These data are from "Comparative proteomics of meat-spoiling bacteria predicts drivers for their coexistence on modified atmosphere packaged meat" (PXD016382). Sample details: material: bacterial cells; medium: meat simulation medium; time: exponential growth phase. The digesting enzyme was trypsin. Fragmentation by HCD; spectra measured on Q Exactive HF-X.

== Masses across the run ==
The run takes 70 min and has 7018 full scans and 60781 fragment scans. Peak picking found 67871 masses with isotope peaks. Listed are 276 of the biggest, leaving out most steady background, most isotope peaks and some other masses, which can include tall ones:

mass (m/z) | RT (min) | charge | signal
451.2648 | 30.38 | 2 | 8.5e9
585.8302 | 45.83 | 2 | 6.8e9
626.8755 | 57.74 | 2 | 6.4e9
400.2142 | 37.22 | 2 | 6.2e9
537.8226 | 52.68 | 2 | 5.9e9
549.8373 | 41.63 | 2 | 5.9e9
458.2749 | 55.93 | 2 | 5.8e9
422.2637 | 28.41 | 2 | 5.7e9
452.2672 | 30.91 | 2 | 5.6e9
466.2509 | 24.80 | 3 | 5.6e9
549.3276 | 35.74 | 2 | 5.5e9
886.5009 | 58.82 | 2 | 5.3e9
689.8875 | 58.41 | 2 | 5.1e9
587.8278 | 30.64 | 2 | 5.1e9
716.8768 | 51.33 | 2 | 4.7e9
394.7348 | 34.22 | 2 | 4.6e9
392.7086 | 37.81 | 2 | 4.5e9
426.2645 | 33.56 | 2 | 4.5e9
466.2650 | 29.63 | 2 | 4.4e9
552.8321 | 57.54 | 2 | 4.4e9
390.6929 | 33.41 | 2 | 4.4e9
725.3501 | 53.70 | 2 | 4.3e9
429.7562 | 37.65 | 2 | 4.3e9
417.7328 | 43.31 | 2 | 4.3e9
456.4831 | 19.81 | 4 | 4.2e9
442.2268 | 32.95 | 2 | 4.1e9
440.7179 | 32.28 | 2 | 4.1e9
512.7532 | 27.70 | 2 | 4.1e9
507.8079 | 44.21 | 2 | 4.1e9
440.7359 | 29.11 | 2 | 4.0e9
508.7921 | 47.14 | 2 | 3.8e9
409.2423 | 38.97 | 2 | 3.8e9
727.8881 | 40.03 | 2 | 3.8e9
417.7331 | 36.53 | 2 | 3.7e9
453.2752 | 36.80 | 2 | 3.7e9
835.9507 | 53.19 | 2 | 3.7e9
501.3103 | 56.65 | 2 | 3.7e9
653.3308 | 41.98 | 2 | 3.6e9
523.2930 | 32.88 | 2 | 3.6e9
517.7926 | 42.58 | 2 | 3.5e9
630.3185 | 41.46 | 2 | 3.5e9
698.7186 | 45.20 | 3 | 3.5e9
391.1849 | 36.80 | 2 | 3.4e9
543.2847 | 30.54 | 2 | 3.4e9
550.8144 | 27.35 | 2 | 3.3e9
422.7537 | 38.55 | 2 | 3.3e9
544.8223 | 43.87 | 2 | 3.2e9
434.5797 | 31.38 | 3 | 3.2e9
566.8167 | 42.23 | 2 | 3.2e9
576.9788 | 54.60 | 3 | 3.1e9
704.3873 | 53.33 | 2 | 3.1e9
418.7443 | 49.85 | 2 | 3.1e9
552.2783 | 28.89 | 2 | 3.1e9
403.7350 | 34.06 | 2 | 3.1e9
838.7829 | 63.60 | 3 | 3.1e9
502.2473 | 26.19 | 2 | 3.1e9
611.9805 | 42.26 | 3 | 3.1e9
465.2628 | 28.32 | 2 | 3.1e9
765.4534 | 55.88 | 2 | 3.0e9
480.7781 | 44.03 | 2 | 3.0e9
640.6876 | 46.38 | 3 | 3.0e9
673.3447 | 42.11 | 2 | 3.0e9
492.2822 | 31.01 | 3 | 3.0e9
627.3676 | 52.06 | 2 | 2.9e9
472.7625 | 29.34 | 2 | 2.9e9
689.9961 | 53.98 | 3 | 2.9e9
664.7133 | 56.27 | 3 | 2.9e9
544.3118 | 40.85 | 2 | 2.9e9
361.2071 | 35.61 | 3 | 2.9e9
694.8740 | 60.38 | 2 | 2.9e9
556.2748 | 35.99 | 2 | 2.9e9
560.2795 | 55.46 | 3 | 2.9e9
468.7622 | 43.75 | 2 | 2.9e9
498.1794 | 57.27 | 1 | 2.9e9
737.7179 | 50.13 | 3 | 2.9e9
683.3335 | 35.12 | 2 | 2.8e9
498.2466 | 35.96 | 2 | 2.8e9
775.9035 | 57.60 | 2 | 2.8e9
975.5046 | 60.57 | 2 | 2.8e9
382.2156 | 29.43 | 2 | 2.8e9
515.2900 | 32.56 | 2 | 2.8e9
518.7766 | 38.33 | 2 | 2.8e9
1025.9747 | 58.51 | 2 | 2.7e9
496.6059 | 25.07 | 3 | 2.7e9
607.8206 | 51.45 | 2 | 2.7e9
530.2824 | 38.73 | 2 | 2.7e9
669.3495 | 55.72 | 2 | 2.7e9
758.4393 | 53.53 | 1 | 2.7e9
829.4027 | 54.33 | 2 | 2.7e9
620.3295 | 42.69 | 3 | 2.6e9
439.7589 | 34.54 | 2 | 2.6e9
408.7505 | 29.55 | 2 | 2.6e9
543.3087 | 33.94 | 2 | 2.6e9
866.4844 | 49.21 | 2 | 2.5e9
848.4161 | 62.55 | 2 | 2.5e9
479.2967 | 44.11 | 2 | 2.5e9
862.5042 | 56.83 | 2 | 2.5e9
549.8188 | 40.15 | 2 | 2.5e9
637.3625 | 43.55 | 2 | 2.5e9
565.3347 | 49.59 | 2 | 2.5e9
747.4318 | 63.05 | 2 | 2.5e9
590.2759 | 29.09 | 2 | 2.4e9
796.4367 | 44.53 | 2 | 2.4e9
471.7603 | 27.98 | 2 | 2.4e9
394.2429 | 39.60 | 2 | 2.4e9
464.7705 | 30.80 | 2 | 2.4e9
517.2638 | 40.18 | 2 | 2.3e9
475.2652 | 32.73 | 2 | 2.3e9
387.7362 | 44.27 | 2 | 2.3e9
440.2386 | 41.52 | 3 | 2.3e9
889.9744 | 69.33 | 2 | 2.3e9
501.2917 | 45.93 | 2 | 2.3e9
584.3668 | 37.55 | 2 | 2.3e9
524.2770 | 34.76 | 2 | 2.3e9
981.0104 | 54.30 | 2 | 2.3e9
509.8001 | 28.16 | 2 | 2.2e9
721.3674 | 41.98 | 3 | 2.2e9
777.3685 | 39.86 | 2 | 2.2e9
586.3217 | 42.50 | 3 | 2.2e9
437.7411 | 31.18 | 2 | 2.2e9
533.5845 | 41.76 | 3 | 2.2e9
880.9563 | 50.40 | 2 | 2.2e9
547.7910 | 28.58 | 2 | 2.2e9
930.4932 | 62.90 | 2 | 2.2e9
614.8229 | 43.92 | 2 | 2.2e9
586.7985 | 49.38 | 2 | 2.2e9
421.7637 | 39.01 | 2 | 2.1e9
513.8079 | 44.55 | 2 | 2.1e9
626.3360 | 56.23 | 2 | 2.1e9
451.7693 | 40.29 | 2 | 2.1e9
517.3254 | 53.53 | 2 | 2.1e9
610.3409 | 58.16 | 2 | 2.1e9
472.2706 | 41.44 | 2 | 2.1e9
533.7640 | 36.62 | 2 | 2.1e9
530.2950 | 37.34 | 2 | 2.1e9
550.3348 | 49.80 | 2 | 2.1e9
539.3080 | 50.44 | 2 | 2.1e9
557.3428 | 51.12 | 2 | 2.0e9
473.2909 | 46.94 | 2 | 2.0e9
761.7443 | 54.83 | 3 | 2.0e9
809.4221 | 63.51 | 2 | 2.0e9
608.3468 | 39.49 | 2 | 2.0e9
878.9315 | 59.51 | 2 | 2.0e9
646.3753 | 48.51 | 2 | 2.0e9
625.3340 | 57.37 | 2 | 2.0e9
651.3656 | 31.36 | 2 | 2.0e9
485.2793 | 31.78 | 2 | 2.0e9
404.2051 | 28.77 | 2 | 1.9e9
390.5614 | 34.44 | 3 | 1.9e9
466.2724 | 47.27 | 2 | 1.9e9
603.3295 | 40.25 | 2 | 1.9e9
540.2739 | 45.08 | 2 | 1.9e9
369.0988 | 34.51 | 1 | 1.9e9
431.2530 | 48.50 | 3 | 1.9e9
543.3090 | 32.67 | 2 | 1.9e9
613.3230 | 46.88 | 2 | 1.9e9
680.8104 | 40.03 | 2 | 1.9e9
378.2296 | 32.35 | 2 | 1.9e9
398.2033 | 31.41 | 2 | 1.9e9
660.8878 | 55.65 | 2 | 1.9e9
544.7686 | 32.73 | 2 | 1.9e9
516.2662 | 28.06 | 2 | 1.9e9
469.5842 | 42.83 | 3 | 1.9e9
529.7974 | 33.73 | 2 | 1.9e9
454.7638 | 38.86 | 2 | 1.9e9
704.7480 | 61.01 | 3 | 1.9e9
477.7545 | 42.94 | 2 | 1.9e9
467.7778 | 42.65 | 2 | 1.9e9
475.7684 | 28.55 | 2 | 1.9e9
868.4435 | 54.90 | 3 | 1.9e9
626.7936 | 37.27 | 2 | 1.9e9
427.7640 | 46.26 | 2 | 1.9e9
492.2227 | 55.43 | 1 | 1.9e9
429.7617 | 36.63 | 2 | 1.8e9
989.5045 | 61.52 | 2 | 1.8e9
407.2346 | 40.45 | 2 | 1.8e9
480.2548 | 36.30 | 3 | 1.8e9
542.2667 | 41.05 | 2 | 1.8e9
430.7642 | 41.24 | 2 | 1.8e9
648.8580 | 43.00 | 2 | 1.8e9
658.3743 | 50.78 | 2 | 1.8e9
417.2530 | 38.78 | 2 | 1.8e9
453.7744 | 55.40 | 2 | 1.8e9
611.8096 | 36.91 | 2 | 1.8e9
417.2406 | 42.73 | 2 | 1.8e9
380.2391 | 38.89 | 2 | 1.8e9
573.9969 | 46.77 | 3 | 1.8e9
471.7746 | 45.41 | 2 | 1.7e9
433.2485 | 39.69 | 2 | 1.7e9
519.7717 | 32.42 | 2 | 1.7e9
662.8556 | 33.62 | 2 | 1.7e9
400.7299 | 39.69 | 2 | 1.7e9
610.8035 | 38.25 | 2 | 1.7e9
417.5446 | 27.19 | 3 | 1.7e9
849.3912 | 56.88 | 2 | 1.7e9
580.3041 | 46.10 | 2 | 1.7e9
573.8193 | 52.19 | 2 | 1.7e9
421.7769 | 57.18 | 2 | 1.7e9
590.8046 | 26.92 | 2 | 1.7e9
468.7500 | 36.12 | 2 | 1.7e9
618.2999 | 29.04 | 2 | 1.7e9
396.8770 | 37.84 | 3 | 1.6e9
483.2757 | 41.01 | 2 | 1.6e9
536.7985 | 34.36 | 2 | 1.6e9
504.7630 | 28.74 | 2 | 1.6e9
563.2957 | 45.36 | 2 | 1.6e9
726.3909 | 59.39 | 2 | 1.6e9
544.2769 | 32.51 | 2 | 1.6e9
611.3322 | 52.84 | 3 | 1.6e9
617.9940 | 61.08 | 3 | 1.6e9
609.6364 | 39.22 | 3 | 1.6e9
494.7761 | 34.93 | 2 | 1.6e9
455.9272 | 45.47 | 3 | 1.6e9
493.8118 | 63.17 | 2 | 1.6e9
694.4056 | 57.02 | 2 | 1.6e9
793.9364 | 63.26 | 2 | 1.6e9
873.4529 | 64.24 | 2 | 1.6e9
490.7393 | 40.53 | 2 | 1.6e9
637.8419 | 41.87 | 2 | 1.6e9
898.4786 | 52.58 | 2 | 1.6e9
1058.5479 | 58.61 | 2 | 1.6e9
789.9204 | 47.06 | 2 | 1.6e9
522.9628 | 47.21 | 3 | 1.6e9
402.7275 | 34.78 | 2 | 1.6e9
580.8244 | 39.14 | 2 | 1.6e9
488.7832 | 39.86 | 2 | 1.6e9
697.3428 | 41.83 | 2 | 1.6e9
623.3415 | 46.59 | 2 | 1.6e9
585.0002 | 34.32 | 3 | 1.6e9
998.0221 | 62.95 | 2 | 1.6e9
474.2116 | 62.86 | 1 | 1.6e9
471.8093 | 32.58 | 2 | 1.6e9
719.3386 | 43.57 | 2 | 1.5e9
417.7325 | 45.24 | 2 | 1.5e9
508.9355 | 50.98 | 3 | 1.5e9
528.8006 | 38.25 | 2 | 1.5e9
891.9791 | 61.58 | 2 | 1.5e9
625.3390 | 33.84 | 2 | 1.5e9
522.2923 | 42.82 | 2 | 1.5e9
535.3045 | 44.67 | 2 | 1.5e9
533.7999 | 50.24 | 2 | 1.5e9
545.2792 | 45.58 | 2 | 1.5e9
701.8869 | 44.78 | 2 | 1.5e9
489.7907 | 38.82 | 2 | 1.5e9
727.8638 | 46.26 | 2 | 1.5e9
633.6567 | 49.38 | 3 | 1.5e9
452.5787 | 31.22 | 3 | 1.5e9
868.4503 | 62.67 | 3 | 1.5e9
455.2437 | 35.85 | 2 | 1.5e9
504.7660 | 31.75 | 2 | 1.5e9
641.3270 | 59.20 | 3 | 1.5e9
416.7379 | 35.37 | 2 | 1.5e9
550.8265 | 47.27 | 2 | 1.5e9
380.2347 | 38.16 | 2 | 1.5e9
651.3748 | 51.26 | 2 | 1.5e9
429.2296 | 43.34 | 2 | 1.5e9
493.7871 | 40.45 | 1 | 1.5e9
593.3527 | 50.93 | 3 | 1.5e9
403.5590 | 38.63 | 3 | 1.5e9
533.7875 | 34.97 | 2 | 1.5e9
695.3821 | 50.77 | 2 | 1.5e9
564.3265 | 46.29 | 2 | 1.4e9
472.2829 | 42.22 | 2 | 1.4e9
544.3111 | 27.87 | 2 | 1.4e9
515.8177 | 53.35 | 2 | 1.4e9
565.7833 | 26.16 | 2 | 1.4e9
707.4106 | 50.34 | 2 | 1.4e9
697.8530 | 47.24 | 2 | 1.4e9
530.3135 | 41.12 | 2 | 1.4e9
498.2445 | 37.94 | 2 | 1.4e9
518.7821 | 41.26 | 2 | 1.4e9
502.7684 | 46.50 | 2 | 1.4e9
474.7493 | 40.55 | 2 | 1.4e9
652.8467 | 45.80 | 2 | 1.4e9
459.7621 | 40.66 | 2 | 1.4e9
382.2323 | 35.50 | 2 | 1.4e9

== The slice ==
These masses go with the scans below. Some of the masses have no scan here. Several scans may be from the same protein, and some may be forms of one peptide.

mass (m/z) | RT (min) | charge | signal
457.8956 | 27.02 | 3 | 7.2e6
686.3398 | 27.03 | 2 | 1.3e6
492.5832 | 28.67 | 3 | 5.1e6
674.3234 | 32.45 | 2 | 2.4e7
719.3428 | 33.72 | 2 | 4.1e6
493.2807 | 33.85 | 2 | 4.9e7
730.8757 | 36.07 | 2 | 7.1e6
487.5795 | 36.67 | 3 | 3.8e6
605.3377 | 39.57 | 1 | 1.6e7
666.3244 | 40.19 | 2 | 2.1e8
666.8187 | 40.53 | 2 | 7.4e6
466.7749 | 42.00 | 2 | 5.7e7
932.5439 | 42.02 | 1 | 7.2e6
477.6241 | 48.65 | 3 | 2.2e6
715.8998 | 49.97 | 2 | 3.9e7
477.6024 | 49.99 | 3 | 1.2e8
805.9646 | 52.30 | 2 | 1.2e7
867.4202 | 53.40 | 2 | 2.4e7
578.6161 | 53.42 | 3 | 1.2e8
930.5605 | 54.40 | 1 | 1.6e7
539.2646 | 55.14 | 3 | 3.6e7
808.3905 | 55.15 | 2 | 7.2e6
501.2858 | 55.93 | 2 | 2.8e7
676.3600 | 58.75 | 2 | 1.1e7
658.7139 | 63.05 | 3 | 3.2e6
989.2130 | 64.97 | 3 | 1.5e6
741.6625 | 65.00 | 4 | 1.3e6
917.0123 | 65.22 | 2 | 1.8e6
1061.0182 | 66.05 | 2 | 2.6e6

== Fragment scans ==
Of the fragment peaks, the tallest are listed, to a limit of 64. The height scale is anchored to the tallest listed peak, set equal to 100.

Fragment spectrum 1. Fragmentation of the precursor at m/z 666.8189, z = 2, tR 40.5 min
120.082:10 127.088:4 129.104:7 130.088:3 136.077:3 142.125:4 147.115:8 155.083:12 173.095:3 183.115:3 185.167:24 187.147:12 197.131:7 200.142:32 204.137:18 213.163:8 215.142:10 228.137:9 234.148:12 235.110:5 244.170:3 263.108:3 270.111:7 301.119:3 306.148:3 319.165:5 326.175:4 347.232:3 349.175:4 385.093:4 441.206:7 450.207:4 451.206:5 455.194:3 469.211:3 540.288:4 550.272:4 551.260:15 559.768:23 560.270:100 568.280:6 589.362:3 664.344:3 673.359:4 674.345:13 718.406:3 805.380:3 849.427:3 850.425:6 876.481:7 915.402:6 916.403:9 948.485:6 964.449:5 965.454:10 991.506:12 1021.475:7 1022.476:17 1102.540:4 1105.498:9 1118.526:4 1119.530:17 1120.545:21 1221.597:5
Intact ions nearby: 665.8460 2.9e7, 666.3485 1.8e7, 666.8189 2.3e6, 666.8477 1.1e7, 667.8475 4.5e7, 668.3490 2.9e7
Labelled peaks: y1 +K at 147.12, y2 +S at 234.15, y3 +N[+0.9840] at 349.18, y6 +PLD at 674.35, y7 +M at 805.38, y10 +GDQ at 1105.50, b2 +NL at 228.14, y1-H2O at 129.10, y1-NH3 at 130.09, a2 at 200.14
Putative IDs: {"NLGDQMPLDN[+0.9840]SK": "80%"}
Protein: Aldo/keto reductase (KII88_07465, A0AB35G0I0), if the peptide is right

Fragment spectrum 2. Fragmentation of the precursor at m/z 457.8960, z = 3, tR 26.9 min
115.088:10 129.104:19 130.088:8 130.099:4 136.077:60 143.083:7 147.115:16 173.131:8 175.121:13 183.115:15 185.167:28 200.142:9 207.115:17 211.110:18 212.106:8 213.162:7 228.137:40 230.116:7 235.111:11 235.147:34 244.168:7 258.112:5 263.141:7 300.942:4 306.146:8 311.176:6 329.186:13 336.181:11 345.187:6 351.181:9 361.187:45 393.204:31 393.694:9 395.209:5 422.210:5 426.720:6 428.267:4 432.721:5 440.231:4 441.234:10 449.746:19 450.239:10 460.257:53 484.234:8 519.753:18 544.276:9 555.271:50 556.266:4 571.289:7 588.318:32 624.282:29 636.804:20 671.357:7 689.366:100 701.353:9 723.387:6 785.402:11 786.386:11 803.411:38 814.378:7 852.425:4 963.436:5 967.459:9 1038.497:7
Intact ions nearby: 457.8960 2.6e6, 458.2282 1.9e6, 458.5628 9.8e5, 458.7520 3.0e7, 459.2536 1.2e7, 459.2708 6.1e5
Labelled peaks: y1 +K at 147.12, y5 at 723.39, y6 +E at 852.43, y6++ at 426.72, y7 +D at 967.46, y7++ at 484.23, y8 +A at 1038.50, y8++ at 519.75, y9++ +A at 555.27, y10++ +Y at 636.80, b2 +VY at 263.14, y1-H2O at 129.10, y1-NH3 at 130.09, y3-H2O++ at 211.11, a2 at 235.15, internal AAD at 258.11, internal YAA at 306.15, imm Y at 136.08
Putative IDs: {"VYAADEQRYEK": "99%"}
Protein: Aldo/keto reductase (KII88_07465, A0AB35G0I0)

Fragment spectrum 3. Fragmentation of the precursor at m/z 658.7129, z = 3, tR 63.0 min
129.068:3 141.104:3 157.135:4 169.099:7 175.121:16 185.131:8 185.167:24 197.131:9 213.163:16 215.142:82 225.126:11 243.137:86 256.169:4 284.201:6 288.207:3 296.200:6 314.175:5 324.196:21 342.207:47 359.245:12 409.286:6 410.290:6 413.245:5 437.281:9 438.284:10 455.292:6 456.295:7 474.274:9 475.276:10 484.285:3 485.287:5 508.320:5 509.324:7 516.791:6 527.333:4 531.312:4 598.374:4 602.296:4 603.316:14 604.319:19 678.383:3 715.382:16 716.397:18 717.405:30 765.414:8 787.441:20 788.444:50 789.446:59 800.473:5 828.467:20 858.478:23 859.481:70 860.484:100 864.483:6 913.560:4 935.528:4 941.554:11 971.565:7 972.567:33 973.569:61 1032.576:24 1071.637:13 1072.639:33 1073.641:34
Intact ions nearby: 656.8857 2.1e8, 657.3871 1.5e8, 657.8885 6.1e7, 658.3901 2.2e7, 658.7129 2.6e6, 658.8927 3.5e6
Labelled peaks: y1 +R at 175.12, y4 +GLW at 531.31, y5 +F at 678.38, y6 +S at 765.41, y7 +V at 864.48, y8 +A at 935.53, y9 +P at 1032.58, y9++ at 516.79, y16++ at 859.48, b6 at 602.30, b7 +L at 715.38, b8 +I at 828.47, b9 +L at 941.55, a8 at 800.47, a9 at 913.56
Putative IDs: {"RVSDSGLILPAVSFGLWR selected as M+1": "98%"}
Protein: Aldo/keto reductase (KII88_07465, A0AB35G0I0)

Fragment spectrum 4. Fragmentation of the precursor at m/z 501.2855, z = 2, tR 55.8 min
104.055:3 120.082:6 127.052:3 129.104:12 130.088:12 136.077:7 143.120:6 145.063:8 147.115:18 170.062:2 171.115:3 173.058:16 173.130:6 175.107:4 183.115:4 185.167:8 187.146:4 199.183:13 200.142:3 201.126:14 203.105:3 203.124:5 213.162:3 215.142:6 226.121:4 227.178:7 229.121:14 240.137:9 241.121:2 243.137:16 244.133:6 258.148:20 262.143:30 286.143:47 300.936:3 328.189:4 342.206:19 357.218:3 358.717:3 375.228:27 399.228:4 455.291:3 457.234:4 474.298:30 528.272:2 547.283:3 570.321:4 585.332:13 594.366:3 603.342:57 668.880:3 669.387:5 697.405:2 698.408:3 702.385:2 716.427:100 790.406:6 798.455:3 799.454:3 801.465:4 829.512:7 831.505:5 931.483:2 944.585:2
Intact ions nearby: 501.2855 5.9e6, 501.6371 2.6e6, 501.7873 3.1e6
Labelled peaks: y1 +K at 147.12, y2 +D at 262.14, y3 +L at 375.23, y4 +V at 474.30, y5 +E at 603.34, y6 +L at 716.43, y6++ at 358.72, y7 +L at 829.51, b2 +DG at 173.06, b3 +L at 286.14, b4 +L at 399.23, b5 +E at 528.27, y1-H2O at 129.10, y1-NH3 at 130.09, y2-H2O at 244.13, y3-H2O at 357.22, y5-H2O at 585.33, a2 at 145.06, a3 at 258.15, internal GL-CO at 143.12, internal GL at 171.12, internal VL-CO at 185.17, internal LL-CO at 199.18, internal EV-CO at 201.13, internal VL at 213.16, internal LE-CO at 215.14, internal LL at 227.18, internal EV at 229.12, internal LE at 243.14, internal VLD at 328.19, internal LEV at 342.21, internal LLEV at 455.29, internal EVLD at 457.23
Putative IDs: {"DGLLEVLDK": "99%"}
Protein: a variant or close relative of Aldo/keto reductase (KII88_07465, A0AB35G0I0)

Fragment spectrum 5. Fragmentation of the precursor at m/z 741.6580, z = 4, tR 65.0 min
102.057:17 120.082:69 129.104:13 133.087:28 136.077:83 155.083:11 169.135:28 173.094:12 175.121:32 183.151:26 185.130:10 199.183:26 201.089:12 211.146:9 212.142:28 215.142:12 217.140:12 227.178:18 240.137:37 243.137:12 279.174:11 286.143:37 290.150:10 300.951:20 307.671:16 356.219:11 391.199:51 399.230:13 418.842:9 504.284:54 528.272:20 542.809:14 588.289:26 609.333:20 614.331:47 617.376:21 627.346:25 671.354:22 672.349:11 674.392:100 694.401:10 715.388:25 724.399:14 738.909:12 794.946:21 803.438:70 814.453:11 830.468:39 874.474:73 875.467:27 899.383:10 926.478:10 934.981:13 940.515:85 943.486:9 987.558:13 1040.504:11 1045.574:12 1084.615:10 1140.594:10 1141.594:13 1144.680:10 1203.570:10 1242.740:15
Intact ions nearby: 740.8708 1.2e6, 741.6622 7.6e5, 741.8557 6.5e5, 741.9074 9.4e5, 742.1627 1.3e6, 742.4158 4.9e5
Compared with scan 4, the neutral mass is about 1962.05 Da heavier. The peaks in common include that scan's b3, b4 and b5.
Labelled peaks: y1 +R at 175.12, y2 +D at 290.15, y3 +T at 391.20, y4 +L at 504.28, y6 +GL at 674.39, y7 +E at 803.44, y8 +A at 874.47, y9 +L at 987.56, y10 +P at 1084.62, y10++ at 542.81, b3 +DGL at 286.14, b4 +L at 399.23, b5 +E at 528.27, b6 +V at 627.35, b15++ at 794.95, b16++ +A at 830.47, b18++ +YG at 940.52, b20++ +PL at 1045.57, b6-H2O at 609.33, internal GP at 155.08, internal AE-CO at 173.09, internal PL-CO at 183.15, internal IA at 185.13, internal LL-CO at 199.18, internal AE at 201.09, internal PL at 211.15, internal LT at 215.14, internal LL at 227.18, internal LE at 243.14, imm E at 102.06, imm Y at 136.08
Putative IDs: {"DGLLEVLDKNHAGLIAYGPLAEGLLTDR": "99%"}
Protein: a variant or close relative of Aldo/keto reductase (KII88_07465, A0AB35G0I0)

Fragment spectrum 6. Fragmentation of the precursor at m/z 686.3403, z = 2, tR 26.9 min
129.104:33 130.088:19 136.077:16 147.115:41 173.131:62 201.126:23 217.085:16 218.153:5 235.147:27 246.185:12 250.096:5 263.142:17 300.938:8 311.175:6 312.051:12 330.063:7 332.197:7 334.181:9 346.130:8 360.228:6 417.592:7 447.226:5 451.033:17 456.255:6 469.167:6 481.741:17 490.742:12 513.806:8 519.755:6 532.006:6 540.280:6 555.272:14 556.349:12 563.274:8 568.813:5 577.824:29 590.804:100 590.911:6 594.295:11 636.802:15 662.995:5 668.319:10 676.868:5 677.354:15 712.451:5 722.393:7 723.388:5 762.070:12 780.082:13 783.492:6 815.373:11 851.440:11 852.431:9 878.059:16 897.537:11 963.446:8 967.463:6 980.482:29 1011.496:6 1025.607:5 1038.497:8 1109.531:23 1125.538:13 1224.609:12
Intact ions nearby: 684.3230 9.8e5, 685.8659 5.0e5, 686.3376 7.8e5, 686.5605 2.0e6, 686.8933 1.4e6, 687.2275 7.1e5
Same neutral mass as scan 2, in a different charge state and at about the same time. The peaks in common include that scan's y1, y5, y6, y7, y8, y8++, y9++ and y10++.
Labelled peaks: y1 +K at 147.12, y5 at 723.39, y6 +E at 852.43, y7 +D at 967.46, y8 +A at 1038.50, y8++ at 519.76, y9 +A at 1109.53, y9++ at 555.27, y10++ +Y at 636.80, b2 +VY at 263.14, b3 +A at 334.18, y1-H2O at 129.10, y1-NH3 at 130.09, a2 at 235.15, imm Y at 136.08
Putative IDs: {"VYAADEQRYEK": "99%"}
Protein: Aldo/keto reductase (KII88_07465, A0AB35G0I0)
Likely interfering peptide: TDEQNARPVNVK (2+, m/z 685.87): b2 at 217.09, y2 at 246.19, b3 at 346.13, y3 at 360.23, y5 at 556.35, y6 at 712.45, y7 at 783.49, b7 at 815.37, y8 at 897.54, b9 at 1011.50, b10 at 1125.54, b11 at 1224.61

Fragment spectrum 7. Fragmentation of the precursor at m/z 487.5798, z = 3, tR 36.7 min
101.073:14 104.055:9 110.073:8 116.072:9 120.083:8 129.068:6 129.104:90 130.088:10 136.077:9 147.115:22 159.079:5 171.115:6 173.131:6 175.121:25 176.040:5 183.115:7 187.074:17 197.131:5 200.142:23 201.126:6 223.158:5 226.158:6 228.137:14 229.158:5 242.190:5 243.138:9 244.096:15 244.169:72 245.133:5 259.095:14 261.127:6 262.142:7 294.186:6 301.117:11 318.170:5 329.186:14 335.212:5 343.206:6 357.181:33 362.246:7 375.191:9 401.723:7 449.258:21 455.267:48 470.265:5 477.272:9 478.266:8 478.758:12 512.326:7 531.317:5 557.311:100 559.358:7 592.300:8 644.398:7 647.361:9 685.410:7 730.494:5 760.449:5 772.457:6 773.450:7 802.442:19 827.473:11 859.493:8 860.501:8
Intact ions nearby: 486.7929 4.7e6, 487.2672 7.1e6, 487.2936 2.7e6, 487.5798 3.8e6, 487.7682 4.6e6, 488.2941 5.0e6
Labelled peaks: y1 +K at 147.12, y3 +SK at 362.25, y4 +N[+0.9840] at 477.27, y5 +D at 592.30, y7 +PL at 802.44, y7++ at 401.72, b2 +NL at 228.14, y1-H2O at 129.10, y1-NH3 at 130.09, a2 at 200.14, imm Q at 101.07, imm M at 104.06
Putative IDs: {"NLGDQMPLDN[+0.9840]SKK": "90%"}
Protein: Aldo/keto reductase (KII88_07465, A0AB35G0I0)

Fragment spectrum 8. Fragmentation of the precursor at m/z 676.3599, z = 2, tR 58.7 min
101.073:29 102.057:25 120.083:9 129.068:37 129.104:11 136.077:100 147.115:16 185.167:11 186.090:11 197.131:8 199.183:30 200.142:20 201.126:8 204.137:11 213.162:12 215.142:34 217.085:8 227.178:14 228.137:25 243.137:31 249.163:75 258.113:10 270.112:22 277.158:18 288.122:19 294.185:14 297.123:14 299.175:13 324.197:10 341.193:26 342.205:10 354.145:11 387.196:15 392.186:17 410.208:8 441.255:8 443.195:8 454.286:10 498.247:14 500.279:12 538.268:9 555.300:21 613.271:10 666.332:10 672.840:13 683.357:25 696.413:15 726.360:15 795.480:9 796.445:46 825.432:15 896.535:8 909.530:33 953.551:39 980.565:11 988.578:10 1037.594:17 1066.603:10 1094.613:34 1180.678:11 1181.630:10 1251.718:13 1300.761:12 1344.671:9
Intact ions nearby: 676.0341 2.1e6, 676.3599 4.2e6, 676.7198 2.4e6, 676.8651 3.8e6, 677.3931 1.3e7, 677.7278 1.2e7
Labelled peaks: y1 +K at 147.12, y2 +F at 294.19, y3 +F at 441.26, y4 +N at 555.30, y5 +Q at 683.36, y6 +L at 796.45, y7 +L at 909.53, y8 +A at 980.57, y9 +G at 1037.59, y10 +G at 1094.61, b2 +GA at 129.07, b3 +E at 258.11, b6 +GGA at 443.20, y1-H2O at 129.10, y2-NH3 at 277.16, y5-NH3 at 666.33, b4-H2O at 297.12, b5-H2O at 354.15, b7-H2O at 538.27, a2 at 101.07, internal GGA at 186.09, internal GGAL at 299.18, imm E at 102.06, imm F at 120.08
Putative IDs: {"GAEGGALLQNFFK": "99%"}
Protein: tRNA-specific adenosine deaminase (tadA, A0AB35G1D1)
Likely interfering peptide: ELVLNIYDLQVIDHEGR (3+, m/z 676.03): b2 at 243.14, b3 at 342.21, y4 at 498.25, y6 at 726.36, y7 at 825.43, y11 at 1344.67

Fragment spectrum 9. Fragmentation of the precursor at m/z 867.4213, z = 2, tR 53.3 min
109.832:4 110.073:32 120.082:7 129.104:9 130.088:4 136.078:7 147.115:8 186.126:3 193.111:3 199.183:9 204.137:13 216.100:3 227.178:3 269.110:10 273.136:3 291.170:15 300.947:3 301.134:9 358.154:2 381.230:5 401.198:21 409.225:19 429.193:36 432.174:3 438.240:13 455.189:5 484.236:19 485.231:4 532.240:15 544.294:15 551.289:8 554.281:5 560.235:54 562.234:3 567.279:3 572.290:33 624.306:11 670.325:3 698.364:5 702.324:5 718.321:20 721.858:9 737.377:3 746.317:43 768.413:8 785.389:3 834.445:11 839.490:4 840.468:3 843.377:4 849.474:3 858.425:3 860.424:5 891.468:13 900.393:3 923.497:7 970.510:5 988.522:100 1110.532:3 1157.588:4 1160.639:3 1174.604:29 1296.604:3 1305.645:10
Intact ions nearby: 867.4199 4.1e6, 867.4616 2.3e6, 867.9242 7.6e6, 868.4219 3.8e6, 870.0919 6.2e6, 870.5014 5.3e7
Labelled peaks: y1 +K at 147.12, y2 +G at 204.14, y3 +S at 291.17, y4 +F at 438.24, y5 +E at 567.28, y6 +G at 624.31, y8 +PL at 834.45, y9 +G at 891.47, y10 +P at 988.52, y11 +W at 1174.60, y12 +M at 1305.65, y13++ +H at 721.86, b4 at 429.19, b5 +M at 560.24, b6 +W at 746.32, b7 +P at 843.38, b8 +G at 900.39, b10 +PL at 1110.53, b12 +GE at 1296.60, y1-H2O at 129.10, y1-NH3 at 130.09, y2-H2O at 186.13, y10-H2O at 970.51, a4 at 401.20, a5 at 532.24, a6 at 718.32, internal HM at 269.11, internal YH-CO at 273.14, internal YH at 301.13, internal GYH at 358.15, internal YHM at 432.17, internal HMW at 455.19, internal PGPLGE at 551.29, imm H at 110.07, imm F at 120.08, imm Y at 136.08
Putative IDs: {"AGYHMWPGPLGEFSGK": "99%"}
Protein: Aldo/keto reductase (KII88_07465, A0AB35G0I0)

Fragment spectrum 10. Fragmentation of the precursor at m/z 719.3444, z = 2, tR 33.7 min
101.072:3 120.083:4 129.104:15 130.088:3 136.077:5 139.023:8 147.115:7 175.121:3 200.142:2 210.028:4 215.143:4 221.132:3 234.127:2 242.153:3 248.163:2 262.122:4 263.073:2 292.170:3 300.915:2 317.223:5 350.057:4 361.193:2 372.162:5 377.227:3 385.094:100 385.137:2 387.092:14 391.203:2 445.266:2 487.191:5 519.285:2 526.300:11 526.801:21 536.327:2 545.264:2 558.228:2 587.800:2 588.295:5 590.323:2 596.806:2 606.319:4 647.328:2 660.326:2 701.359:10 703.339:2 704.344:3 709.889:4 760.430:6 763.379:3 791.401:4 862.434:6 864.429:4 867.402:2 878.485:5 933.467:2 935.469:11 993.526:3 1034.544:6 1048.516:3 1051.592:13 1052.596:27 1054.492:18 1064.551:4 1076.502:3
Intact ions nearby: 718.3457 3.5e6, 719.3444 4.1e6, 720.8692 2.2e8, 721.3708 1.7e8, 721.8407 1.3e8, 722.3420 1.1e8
Labelled peaks: y1 +K at 147.12, y8 at 791.40, y9 +A at 862.43, y10 +A at 933.47, y1-NH3 at 130.09, y7-NH3 at 660.33, b3-H2O at 372.16, b4-H2O at 487.19, b5-H2O at 558.23, a2 at 215.14
Putative IDs: {"EIM[+15.9949]DAANDTGASVK": "35%", "EIM[+15.9949]DAANN[+0.9840]TGSAVK": "15%", "EIM[+15.9949]DAAN[+0.9840]NTGSAVK": "10%"}
Protein: Small ribosomal subunit protein uS7 (rpsG, A0AB35G099), if the peptide is right

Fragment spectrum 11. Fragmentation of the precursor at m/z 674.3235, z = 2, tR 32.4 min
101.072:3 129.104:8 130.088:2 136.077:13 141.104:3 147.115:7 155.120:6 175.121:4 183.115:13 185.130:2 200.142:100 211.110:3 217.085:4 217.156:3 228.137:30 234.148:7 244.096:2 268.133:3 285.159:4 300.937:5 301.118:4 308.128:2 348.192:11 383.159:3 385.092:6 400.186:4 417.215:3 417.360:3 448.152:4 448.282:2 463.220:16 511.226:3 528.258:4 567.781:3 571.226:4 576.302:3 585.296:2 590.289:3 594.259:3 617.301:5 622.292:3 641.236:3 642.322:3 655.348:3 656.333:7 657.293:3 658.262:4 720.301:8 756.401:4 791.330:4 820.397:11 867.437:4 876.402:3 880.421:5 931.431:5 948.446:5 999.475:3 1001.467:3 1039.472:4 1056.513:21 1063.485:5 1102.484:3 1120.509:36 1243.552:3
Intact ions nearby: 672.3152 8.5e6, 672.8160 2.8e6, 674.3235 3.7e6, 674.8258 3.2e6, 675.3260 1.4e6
Labelled peaks: y1 +K at 147.12, y2 +S at 234.15, y3 +N at 348.19, y4 +D at 463.22, y5 +L at 576.30, y7 +M[+15.9949]P at 820.40, y9 +DQ at 1063.49, y10 +G at 1120.51, y11++ +L at 617.30, b2 +NL at 228.14, b3 +G at 285.16, b4 +D at 400.19, y1-H2O at 129.10, y1-NH3 at 130.09, y6-H2O at 655.35, y6-NH3 at 656.33, y7-CH4SO at 756.40, y8-NH3 at 931.43, y10-CH4SO at 1056.51, b2-NH3 at 211.11, b3-NH3 at 268.13, b4-NH3 at 383.16, b5-NH3 at 511.23, b6-NH3 at 658.26, a2 at 200.14, prec-CH4SO++ at 642.32, internal DQ at 244.10, internal GDQ at 301.12, internal GDQM[+15.9949] at 448.15, imm Q at 101.07
Putative IDs: {"NLGDQM[+15.9949]PLDNSK": "99%"}
Protein: Aldo/keto reductase (KII88_07465, A0AB35G0I0)

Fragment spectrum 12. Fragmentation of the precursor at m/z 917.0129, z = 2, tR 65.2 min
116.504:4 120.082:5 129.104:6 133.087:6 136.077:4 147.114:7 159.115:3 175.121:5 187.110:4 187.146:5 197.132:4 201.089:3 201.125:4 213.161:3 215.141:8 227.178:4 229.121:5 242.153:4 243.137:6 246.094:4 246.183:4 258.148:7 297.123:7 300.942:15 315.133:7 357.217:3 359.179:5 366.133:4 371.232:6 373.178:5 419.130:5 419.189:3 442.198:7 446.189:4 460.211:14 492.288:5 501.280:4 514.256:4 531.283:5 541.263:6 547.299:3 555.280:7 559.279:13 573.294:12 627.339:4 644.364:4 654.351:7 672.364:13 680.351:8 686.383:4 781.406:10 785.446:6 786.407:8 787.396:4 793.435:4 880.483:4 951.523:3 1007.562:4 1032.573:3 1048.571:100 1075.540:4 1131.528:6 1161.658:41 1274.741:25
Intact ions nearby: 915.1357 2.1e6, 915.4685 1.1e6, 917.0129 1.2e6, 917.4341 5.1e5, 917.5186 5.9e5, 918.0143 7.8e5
Labelled peaks: y1 +R at 175.12, y4 +GLW[+15.9949] at 547.30, y6 +SF at 781.41, y7 +V at 880.48, y8 +A at 951.52, y9 +P at 1048.57, y10 +L at 1161.66, y11 +I at 1274.74, b2 +VS at 187.11, b5 +DSG at 446.19, b6 +L at 559.28, b7 +I at 672.36, b8 +L at 785.45, b6-H2O at 541.26, b7-H2O at 654.35, a2 at 159.12, a6 at 531.28, a7 at 644.36, internal LI at 227.18, internal SGL at 258.15, internal SGLI at 371.23, internal DSGL at 373.18, imm F at 120.08
Putative IDs: {"VSDSGLILPAVSFGLW[+15.9949]R": "70%"}
Protein: Aldo/keto reductase (KII88_07465, A0AB35G0I0), if the peptide is right

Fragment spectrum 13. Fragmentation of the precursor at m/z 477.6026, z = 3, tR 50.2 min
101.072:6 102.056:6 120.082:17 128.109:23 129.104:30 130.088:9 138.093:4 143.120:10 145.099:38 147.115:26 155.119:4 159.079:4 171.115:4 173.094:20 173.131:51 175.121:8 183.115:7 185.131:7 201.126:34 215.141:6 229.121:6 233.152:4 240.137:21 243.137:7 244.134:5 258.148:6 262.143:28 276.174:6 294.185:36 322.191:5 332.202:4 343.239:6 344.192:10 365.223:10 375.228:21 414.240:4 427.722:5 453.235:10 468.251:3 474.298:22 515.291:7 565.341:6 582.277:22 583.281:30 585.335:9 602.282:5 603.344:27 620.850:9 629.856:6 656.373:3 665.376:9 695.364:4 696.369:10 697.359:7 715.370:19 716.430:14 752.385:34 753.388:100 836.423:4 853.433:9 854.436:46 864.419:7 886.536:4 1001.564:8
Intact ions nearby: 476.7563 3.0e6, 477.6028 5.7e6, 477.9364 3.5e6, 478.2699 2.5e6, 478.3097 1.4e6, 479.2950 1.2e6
Against scan 4, this peptide measures about 429.23 Da heavier. The peaks in common include that scan's y1, y2, y3, y4, y5 and y6. Shifted by that mass: scan 4's b2 to 602.28 (b6 here), b3 to 715.37 (b7 here).
Labelled peaks: y1 +K at 147.12, y2 +D at 262.14, y3 +L at 375.23, y4 +V at 474.30, y5 +E at 603.34, y6 +L at 716.43, y8 +GL at 886.54, y9 +D at 1001.56, y11++ +EK at 629.86, y12++ +A at 665.38, b2 +TA at 173.09, b6 at 602.28, b7 +L at 715.37, b11++ at 585.34, y1-H2O at 129.10, y1-NH3 at 130.09, y2-H2O at 244.13, y11-H2O++ at 620.85, y12-H2O++ at 656.37, b7-H2O at 697.36, a2 at 145.10, internal KDGL at 414.24, imm E at 102.06
Putative IDs: {"TAEKDGLLEVLDK": "99%"}
Protein: a variant or close relative of Aldo/keto reductase (KII88_07465, A0AB35G0I0)

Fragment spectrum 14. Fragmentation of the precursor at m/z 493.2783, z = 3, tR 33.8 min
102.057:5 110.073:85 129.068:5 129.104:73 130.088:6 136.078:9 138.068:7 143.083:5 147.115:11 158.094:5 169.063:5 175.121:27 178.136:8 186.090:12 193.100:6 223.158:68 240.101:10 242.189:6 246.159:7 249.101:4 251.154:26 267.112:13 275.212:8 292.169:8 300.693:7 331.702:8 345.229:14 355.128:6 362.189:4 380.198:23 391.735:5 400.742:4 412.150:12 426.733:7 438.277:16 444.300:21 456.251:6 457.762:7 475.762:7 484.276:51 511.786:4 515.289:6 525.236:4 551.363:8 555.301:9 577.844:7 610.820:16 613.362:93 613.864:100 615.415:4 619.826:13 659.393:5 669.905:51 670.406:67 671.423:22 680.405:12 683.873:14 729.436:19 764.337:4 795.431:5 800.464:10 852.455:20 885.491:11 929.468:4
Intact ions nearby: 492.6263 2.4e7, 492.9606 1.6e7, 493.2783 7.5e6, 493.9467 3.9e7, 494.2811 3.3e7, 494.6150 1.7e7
Labelled peaks: none made
Putative IDs: no peptide assigned

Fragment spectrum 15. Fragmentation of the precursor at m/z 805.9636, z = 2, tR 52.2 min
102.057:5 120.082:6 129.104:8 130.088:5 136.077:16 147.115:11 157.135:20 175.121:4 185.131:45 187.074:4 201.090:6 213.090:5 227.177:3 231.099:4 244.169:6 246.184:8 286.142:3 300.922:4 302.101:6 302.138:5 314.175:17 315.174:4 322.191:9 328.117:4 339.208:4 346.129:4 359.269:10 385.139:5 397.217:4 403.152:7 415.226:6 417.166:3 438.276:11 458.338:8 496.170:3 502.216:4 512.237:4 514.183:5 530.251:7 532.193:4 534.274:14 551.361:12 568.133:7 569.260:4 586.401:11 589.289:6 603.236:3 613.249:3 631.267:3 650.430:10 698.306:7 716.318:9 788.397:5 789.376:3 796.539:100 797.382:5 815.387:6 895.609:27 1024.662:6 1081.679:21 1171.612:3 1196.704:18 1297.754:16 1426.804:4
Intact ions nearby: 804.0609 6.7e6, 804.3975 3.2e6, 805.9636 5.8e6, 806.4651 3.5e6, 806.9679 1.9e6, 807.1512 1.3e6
Labelled peaks: y1 +K at 147.12, y2 +V at 246.18, y3 +I at 359.27, y4 +V at 458.34, y6 +GA at 586.40, y8 +PI at 796.54, y9 +V at 895.61, y10 +E at 1024.66, y11 +G at 1081.68, y12 +D at 1196.70, y13 +T at 1297.75, y14 +E at 1426.80, b2 +LA at 185.13, b3 +E at 314.18, b4 +T at 415.23, b5 +D at 530.25, b7 +GE at 716.32, b8 +V at 815.39, y1-H2O at 129.10, y1-NH3 at 130.09, b4-H2O at 397.22, b5-H2O at 512.24, b6-H2O at 569.26, b7-H2O at 698.31, b8-H2O at 797.38, a2 at 157.14, internal GE at 187.07, internal AE at 201.09, internal ET-H2O at 213.09, internal ET at 231.10, internal GEV at 286.14, internal DGE at 302.10, internal AET at 302.14, internal ETD-H2O at 328.12, internal PIGA at 339.21, internal ETD at 346.13, internal ETDG at 403.15, internal AETD at 417.17, internal PIGAV at 438.28, internal PIGAVI at 551.36, imm E at 102.06
Putative IDs: {"LAETDGEVPIGAVIVK": "99%"}
Protein: tRNA-specific adenosine deaminase (tadA, A0AB35G1D1)

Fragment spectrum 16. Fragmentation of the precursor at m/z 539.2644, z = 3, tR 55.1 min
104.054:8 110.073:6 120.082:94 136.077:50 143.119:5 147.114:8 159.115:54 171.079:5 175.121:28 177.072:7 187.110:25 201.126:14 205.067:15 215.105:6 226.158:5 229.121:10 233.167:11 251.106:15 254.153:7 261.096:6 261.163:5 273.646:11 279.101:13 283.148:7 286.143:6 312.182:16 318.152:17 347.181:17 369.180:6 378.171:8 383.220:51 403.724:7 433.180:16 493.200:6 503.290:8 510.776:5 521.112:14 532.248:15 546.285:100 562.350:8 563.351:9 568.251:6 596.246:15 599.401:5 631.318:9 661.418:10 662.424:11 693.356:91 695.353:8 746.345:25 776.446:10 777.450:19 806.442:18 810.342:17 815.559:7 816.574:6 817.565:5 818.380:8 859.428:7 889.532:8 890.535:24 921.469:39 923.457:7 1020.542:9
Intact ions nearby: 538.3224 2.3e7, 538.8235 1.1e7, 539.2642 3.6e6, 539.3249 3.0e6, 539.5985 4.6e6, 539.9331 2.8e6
Labelled peaks: y1 +R at 175.12, y2 +H at 312.18, y3 +A at 383.22, y4 +Y at 546.29, y4++ at 273.65, y5 +F at 693.36, y5++ at 347.18, y6 +I at 806.44, y6++ at 403.72, y7 +D at 921.47, y8 +V at 1020.54, y8++ at 510.78, b2 +M[+15.9949]G at 205.07, b3 +L at 318.15, b4 +D at 433.18, b5 +Y at 596.25, b7 +VD at 810.34, b3-CH4SO at 254.15, b4-CH4SO at 369.18, b5-CH4SO at 532.25, b6-CH4SO at 631.32, b7-CH4SO at 746.35, b8-CH4SO at 859.43, a2 at 177.07, a5 at 568.25, internal VD-CO at 187.11, internal LD-CO at 201.13, internal VD at 215.11, internal LD at 229.12, internal IF-CO at 233.17, internal DY-CO at 251.11, internal IF at 261.16, internal DY at 279.10, internal GLD at 286.14, internal DYV at 378.17, internal DYVD at 493.20, imm M at 104.05, imm H at 110.07, imm F at 120.08, imm Y at 136.08
Putative IDs: {"M[+15.9949]GLDYVDIFYAHR": "99%"}
Protein: Aldo/keto reductase (KII88_07465, A0AB35G0I0)

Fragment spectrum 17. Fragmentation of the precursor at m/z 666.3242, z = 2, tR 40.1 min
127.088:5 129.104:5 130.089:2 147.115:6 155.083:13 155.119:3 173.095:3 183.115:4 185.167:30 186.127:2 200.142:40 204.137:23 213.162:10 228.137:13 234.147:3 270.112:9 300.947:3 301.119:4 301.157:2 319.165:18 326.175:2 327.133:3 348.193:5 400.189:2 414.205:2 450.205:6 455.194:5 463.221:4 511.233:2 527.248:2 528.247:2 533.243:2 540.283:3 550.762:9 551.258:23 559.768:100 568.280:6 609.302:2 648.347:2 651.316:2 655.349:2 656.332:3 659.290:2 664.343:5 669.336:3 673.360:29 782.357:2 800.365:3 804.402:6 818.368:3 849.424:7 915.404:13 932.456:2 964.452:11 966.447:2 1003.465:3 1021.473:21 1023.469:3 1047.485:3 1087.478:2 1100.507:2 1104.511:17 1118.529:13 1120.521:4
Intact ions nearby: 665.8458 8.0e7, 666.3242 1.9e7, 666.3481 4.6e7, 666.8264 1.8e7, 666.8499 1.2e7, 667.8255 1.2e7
Relative to scan 11, the neutral mass is about 16.00 Da lighter. Shared peaks include that scan's b2, b4, y1, y2, y3 and y4. Moved by the same mass, divided by the ion's charge: scan 11's y7 to 804.40, y9 to 1047.49, y10 to 1104.51, y11++ to 609.30.
Labelled peaks: y1 +K at 147.12, y2 +S at 234.15, y3 +N at 348.19, y4 +D at 463.22, y6 +PL at 673.36, y7 +M at 804.40, y8 +Q at 932.46, y9 +D at 1047.49, y10 +G at 1104.51, y11++ +L at 609.30, b2 +NL at 228.14, b4 +GD at 400.19, b5 +Q at 528.25, b6 +M at 659.29, y1-H2O at 129.10, y1-NH3 at 130.09, y6-H2O at 655.35, y6-NH3 at 656.33, y10-NH3 at 1087.48, b9-H2O at 966.45, a2 at 200.14, internal GDQ at 301.12, internal PLD at 326.18, internal LGDQ at 414.21
Putative IDs: {"NLGDQMPLDNSK": "99%"}
Protein: Aldo/keto reductase (KII88_07465, A0AB35G0I0)

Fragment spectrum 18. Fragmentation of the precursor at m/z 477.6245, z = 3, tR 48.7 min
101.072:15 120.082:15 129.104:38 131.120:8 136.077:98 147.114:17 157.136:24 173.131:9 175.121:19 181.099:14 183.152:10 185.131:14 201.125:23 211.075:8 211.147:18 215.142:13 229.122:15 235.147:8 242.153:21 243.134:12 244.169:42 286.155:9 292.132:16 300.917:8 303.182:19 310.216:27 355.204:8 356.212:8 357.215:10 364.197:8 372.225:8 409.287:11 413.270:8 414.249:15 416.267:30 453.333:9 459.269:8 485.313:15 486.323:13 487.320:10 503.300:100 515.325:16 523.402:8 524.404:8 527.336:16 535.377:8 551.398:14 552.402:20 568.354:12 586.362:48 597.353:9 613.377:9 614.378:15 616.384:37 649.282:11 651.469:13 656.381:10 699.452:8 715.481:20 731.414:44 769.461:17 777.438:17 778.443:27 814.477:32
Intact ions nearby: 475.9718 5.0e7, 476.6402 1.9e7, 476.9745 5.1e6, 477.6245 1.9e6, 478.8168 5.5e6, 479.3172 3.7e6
Labelled peaks: y1 +R at 175.12, y2 +Q at 303.18, y3 +L at 416.27, y4 +S at 503.30, y5 +L at 616.38, y6 +D at 731.41, b5 at 515.33, b6 +A at 586.36, b7 +L at 699.45, b8 +D at 814.48, y2-NH3 at 286.16, b6-H2O at 568.35, internal LTAA at 357.22, imm Q at 101.07
Putative IDs: {"KTLTAALDLSLQR selected as M+1": "99%"}
Protein: Aldo/keto reductase (KII88_07465, A0AB35G0I0)

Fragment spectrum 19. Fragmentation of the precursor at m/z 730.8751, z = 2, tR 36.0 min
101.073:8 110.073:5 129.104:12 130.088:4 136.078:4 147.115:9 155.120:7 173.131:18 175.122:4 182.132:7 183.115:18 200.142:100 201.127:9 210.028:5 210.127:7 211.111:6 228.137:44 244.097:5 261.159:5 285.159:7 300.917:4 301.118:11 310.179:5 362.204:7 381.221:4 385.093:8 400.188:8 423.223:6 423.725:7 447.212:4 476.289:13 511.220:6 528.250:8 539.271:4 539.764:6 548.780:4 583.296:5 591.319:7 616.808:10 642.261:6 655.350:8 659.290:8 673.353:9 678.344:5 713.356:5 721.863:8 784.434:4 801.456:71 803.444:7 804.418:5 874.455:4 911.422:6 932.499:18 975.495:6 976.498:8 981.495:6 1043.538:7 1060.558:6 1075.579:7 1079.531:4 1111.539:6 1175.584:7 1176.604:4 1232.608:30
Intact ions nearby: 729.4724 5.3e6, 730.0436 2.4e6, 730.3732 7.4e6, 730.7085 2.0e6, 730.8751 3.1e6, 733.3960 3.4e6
Labelled peaks: y1 +K at 147.12, y4 +NSK at 476.29, y5 +D at 591.32, y7 +PL at 801.46, y8 +M at 932.50, y9 +Q at 1060.56, y10 +D at 1175.58, y11 +G at 1232.61, y11++ at 616.81, y12++ +L at 673.35, b2 +NL at 228.14, b3 +G at 285.16, b4 +D at 400.19, b5 +Q at 528.25, b6 +M at 659.29, y1-H2O at 129.10, y1-NH3 at 130.09, y7-NH3 at 784.43, y9-NH3 at 1043.54, b2-H2O at 210.13, b2-NH3 at 211.11, b5-NH3 at 511.22, b6-NH3 at 642.26, a2 at 200.14, prec-NH3++ at 721.86, internal DQ at 244.10, internal GDQ at 301.12, internal PLDNSK at 655.35, imm Q at 101.07
Putative IDs: {"NLGDQMPLDNSKK selected as M+1": "99%"}
Protein: Aldo/keto reductase (KII88_07465, A0AB35G0I0)

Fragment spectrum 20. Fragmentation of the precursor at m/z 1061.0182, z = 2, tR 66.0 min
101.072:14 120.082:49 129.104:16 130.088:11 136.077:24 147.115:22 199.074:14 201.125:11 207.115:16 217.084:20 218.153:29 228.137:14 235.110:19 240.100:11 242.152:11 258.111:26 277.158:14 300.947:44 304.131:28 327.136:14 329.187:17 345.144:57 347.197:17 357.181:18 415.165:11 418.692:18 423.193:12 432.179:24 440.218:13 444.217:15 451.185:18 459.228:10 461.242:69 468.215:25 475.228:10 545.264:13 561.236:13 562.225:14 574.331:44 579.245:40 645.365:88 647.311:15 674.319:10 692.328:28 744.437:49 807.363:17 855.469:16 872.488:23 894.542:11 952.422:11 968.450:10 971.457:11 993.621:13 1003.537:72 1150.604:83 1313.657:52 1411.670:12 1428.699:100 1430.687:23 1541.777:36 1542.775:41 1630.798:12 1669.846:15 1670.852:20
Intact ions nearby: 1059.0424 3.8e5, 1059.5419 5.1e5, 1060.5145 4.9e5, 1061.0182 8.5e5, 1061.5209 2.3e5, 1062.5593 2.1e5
Labelled peaks: y1 +K at 147.12, y2 +A at 218.15, y3 +E at 347.20, y4 +N at 461.24, y5 +L at 574.33, y6 +A at 645.37, y7 +V at 744.44, y8 +Q at 872.49, y9 +M at 1003.54, y10 +F at 1150.60, y11 +Y at 1313.66, y12 +D at 1428.70, y13 +I at 1541.78, y14 +Q at 1669.85, b2 +FS at 235.11, b4 +SE at 451.19, b5 +Q at 579.25, b6 +I at 692.33, b7 +D at 807.36, y1-H2O at 129.10, y1-NH3 at 130.09, y2-NH3 at 201.13, y3-H2O at 329.19, y4-NH3 at 444.22, y8-NH3 at 855.47, y12-NH3 at 1411.67, b3-H2O at 304.13, b5-H2O at 561.24, b5-NH3 at 562.23, b6-H2O at 674.32, b8-H2O at 952.42, a2 at 207.12, a4 at 423.19, internal SE-H2O at 199.07, internal SE at 217.08, internal QV at 228.14, internal EQ-H2O at 240.10, internal QI at 242.15, internal EQ at 258.11, internal SEQ-H2O at 327.14, internal SEQ at 345.14, internal QID at 357.18, internal SSEQ at 432.18, imm Q at 101.07, imm F at 120.08, imm Y at 136.08, y13 iso1 at 1542.78, y14 iso1 at 1670.85
Putative IDs: {"FSSEQIDYFMQVALNEAK selected as M+1": "99%"}
Protein: tRNA-specific adenosine deaminase (tadA, A0AB35G1D1)

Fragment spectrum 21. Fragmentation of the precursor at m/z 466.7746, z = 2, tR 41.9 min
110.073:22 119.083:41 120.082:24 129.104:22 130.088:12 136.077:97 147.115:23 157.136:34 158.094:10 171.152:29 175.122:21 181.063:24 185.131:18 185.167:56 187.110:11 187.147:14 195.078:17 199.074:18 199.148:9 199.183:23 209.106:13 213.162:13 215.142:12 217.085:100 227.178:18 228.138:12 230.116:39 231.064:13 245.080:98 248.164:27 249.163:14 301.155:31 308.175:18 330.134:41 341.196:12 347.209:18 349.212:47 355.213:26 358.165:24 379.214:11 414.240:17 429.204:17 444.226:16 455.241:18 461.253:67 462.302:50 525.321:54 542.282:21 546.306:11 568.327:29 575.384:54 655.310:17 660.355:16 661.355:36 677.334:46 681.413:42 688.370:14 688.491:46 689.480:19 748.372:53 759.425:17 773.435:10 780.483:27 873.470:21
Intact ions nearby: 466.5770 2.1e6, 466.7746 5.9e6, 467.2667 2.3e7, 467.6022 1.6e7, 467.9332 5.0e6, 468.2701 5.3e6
Labelled peaks: y1 +K at 147.12, y2 +T at 248.16, y3 +T at 349.21, y4 +I at 462.30, y5 +I at 575.38, b2 +DE at 245.08, b3 +L at 358.17, y1-H2O at 129.10, y1-NH3 at 130.09, a2 at 217.09
Putative IDs: {"DELIITTK": "99%"}
Protein: Aldo/keto reductase (KII88_07465, A0AB35G0I0)
Likely interfering peptide: TQAILNAYGLHAK (3+, m/z 467.27): b2 at 230.12, b3 at 301.16, y3 at 355.21, b4 at 414.24, y5 at 525.32, y7 at 759.43, y8 at 873.47

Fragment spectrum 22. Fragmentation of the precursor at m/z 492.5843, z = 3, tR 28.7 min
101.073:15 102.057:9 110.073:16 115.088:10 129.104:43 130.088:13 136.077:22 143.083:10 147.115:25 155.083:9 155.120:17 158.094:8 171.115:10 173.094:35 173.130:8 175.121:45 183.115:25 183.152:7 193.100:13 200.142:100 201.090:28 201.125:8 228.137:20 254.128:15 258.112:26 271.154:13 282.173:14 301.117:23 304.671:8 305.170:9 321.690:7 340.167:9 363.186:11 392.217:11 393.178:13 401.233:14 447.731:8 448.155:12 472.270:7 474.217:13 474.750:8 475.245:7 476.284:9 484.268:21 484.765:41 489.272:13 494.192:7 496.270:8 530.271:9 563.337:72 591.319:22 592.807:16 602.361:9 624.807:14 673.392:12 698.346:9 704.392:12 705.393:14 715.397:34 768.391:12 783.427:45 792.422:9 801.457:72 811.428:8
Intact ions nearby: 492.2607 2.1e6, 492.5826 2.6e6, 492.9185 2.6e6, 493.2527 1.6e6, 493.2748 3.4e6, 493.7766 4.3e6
Against scan 11, the neutral mass is about 128.10 Da heavier. Recurring here: that scan's b2 and y1. Shifted by that mass: that scan's y3 to 476.28 (y4 here), y4 to 591.32 (y5 here).
Labelled peaks: y1 +K at 147.12, y4 +NSK at 476.28, y5 +D at 591.32, y7 +PL at 801.46, y7++ at 401.23, y8++ +M[+15.9949] at 474.75, y11++ +GDQ at 624.81, b2 +NL at 228.14, y1-H2O at 129.10, y1-NH3 at 130.09, y9-NH3++ at 530.27, y11-CH4SO++ at 592.81, a2 at 200.14, internal GDQ at 301.12, internal GDQM[+15.9949] at 448.16, imm Q at 101.07
Putative IDs: {"NLGDQM[+15.9949]PLDNSKK": "99%"}
Protein: Aldo/keto reductase (KII88_07465, A0AB35G0I0)

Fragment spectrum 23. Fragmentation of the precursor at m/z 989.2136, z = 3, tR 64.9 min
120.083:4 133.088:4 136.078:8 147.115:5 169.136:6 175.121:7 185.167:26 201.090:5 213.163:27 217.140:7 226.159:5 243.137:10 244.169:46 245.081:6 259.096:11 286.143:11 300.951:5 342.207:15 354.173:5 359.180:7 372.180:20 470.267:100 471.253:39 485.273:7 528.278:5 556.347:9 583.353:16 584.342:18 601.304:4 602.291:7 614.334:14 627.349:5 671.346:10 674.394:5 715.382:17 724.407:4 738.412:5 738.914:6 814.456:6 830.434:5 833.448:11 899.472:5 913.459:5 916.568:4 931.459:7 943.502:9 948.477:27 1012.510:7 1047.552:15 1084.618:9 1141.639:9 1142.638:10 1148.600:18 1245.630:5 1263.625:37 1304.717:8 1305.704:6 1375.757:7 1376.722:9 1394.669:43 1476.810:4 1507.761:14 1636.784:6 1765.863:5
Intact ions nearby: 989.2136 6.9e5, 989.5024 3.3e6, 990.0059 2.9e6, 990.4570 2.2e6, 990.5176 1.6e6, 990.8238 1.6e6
Labelled peaks: y1 +R at 175.12, y6 at 674.39, y10 at 1084.62, y11 +G at 1141.64, y12 +Y at 1304.72, y13 +A at 1375.76, b3 +DGL at 286.14, b5 +LE at 528.28, b6 +V at 627.35, b12 at 1305.70, b14++ +GL at 738.41, imm Y at 136.08, b14++ iso1 at 738.91, y11 iso1 at 1142.64
Putative IDs: {"DGLLEVLDKNHAGLIAYGPLAEGLLTDR selected as M+2": "60%"}
Protein: a variant or close relative of Aldo/keto reductase (KII88_07465, A0AB35G0I0), if the peptide is right

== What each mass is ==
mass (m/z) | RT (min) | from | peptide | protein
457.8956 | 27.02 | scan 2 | VYAADEQRYEK | Aldo/keto reductase (A0AB35G0I0)
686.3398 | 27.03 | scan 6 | VYAADEQRYEK | Aldo/keto reductase (A0AB35G0I0)
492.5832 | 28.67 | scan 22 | NLGDQM[+15.9949]PLDNSKK | Aldo/keto reductase (A0AB35G0I0)
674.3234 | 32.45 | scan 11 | NLGDQM[+15.9949]PLDNSK | Aldo/keto reductase (A0AB35G0I0)
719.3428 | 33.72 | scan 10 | EIM[+15.9949]DAANDTGASVK (only a guess) | rpsG, if the peptide is right
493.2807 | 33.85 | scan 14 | unassigned | -
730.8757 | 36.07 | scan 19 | NLGDQMPLDNSKK selected as M+1 | Aldo/keto reductase (A0AB35G0I0)
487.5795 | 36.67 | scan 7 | NLGDQMPLDN[+0.9840]SKK | Aldo/keto reductase (A0AB35G0I0)
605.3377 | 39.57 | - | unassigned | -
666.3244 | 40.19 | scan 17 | NLGDQMPLDNSK | Aldo/keto reductase (A0AB35G0I0)
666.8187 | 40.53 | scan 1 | NLGDQMPLDN[+0.9840]SK (uncertain) | Aldo/keto reductase (A0AB35G0I0), if the peptide is right
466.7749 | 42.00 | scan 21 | DELIITTK | Aldo/keto reductase (A0AB35G0I0)
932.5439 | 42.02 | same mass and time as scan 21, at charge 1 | DELIITTK | Aldo/keto reductase (A0AB35G0I0)
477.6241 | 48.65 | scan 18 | KTLTAALDLSLQR selected as M+1 | Aldo/keto reductase (A0AB35G0I0)
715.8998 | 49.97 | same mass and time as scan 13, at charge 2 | TAEKDGLLEVLDK | a variant or close relative of Aldo/keto reductase (A0AB35G0I0)
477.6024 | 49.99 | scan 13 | TAEKDGLLEVLDK | a variant or close relative of Aldo/keto reductase (A0AB35G0I0)
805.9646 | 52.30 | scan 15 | LAETDGEVPIGAVIVK | tadA
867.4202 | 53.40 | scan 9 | AGYHMWPGPLGEFSGK | Aldo/keto reductase (A0AB35G0I0)
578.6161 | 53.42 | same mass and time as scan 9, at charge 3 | AGYHMWPGPLGEFSGK | Aldo/keto reductase (A0AB35G0I0)
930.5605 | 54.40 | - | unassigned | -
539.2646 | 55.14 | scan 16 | M[+15.9949]GLDYVDIFYAHR | Aldo/keto reductase (A0AB35G0I0)
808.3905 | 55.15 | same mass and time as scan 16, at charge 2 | M[+15.9949]GLDYVDIFYAHR | Aldo/keto reductase (A0AB35G0I0)
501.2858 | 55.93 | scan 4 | DGLLEVLDK | a variant or close relative of Aldo/keto reductase (A0AB35G0I0)
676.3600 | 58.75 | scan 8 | GAEGGALLQNFFK | tadA
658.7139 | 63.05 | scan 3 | RVSDSGLILPAVSFGLWR selected as M+1 | Aldo/keto reductase (A0AB35G0I0)
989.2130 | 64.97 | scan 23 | DGLLEVLDKNHAGLIAYGPLAEGLLTDR selected as M+2 (uncertain) | a variant or close relative of Aldo/keto reductase (A0AB35G0I0), if the peptide is right
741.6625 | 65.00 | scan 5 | DGLLEVLDKNHAGLIAYGPLAEGLLTDR | a variant or close relative of Aldo/keto reductase (A0AB35G0I0)
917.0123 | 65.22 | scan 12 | VSDSGLILPAVSFGLW[+15.9949]R (uncertain) | Aldo/keto reductase (A0AB35G0I0), if the peptide is right
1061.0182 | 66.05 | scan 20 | FSSEQIDYFMQVALNEAK selected as M+1 | tadA

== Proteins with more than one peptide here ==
- Scans 2, 3, 4, 5, 6, 7, 9, 11, 13, 16, 17, 18, 19, 21 and 22: 11 peptides of Aldo/keto reductase (KII88_07465, A0AB35G0I0) or of its close relatives. Scans 1, 12 and 23 may belong here too.
- Scans 8, 15 and 20: 3 peptides of tRNA-specific adenosine deaminase (tadA, A0AB35G1D1). These scans cover residues 7-40 and 142-154 of its 165 residues.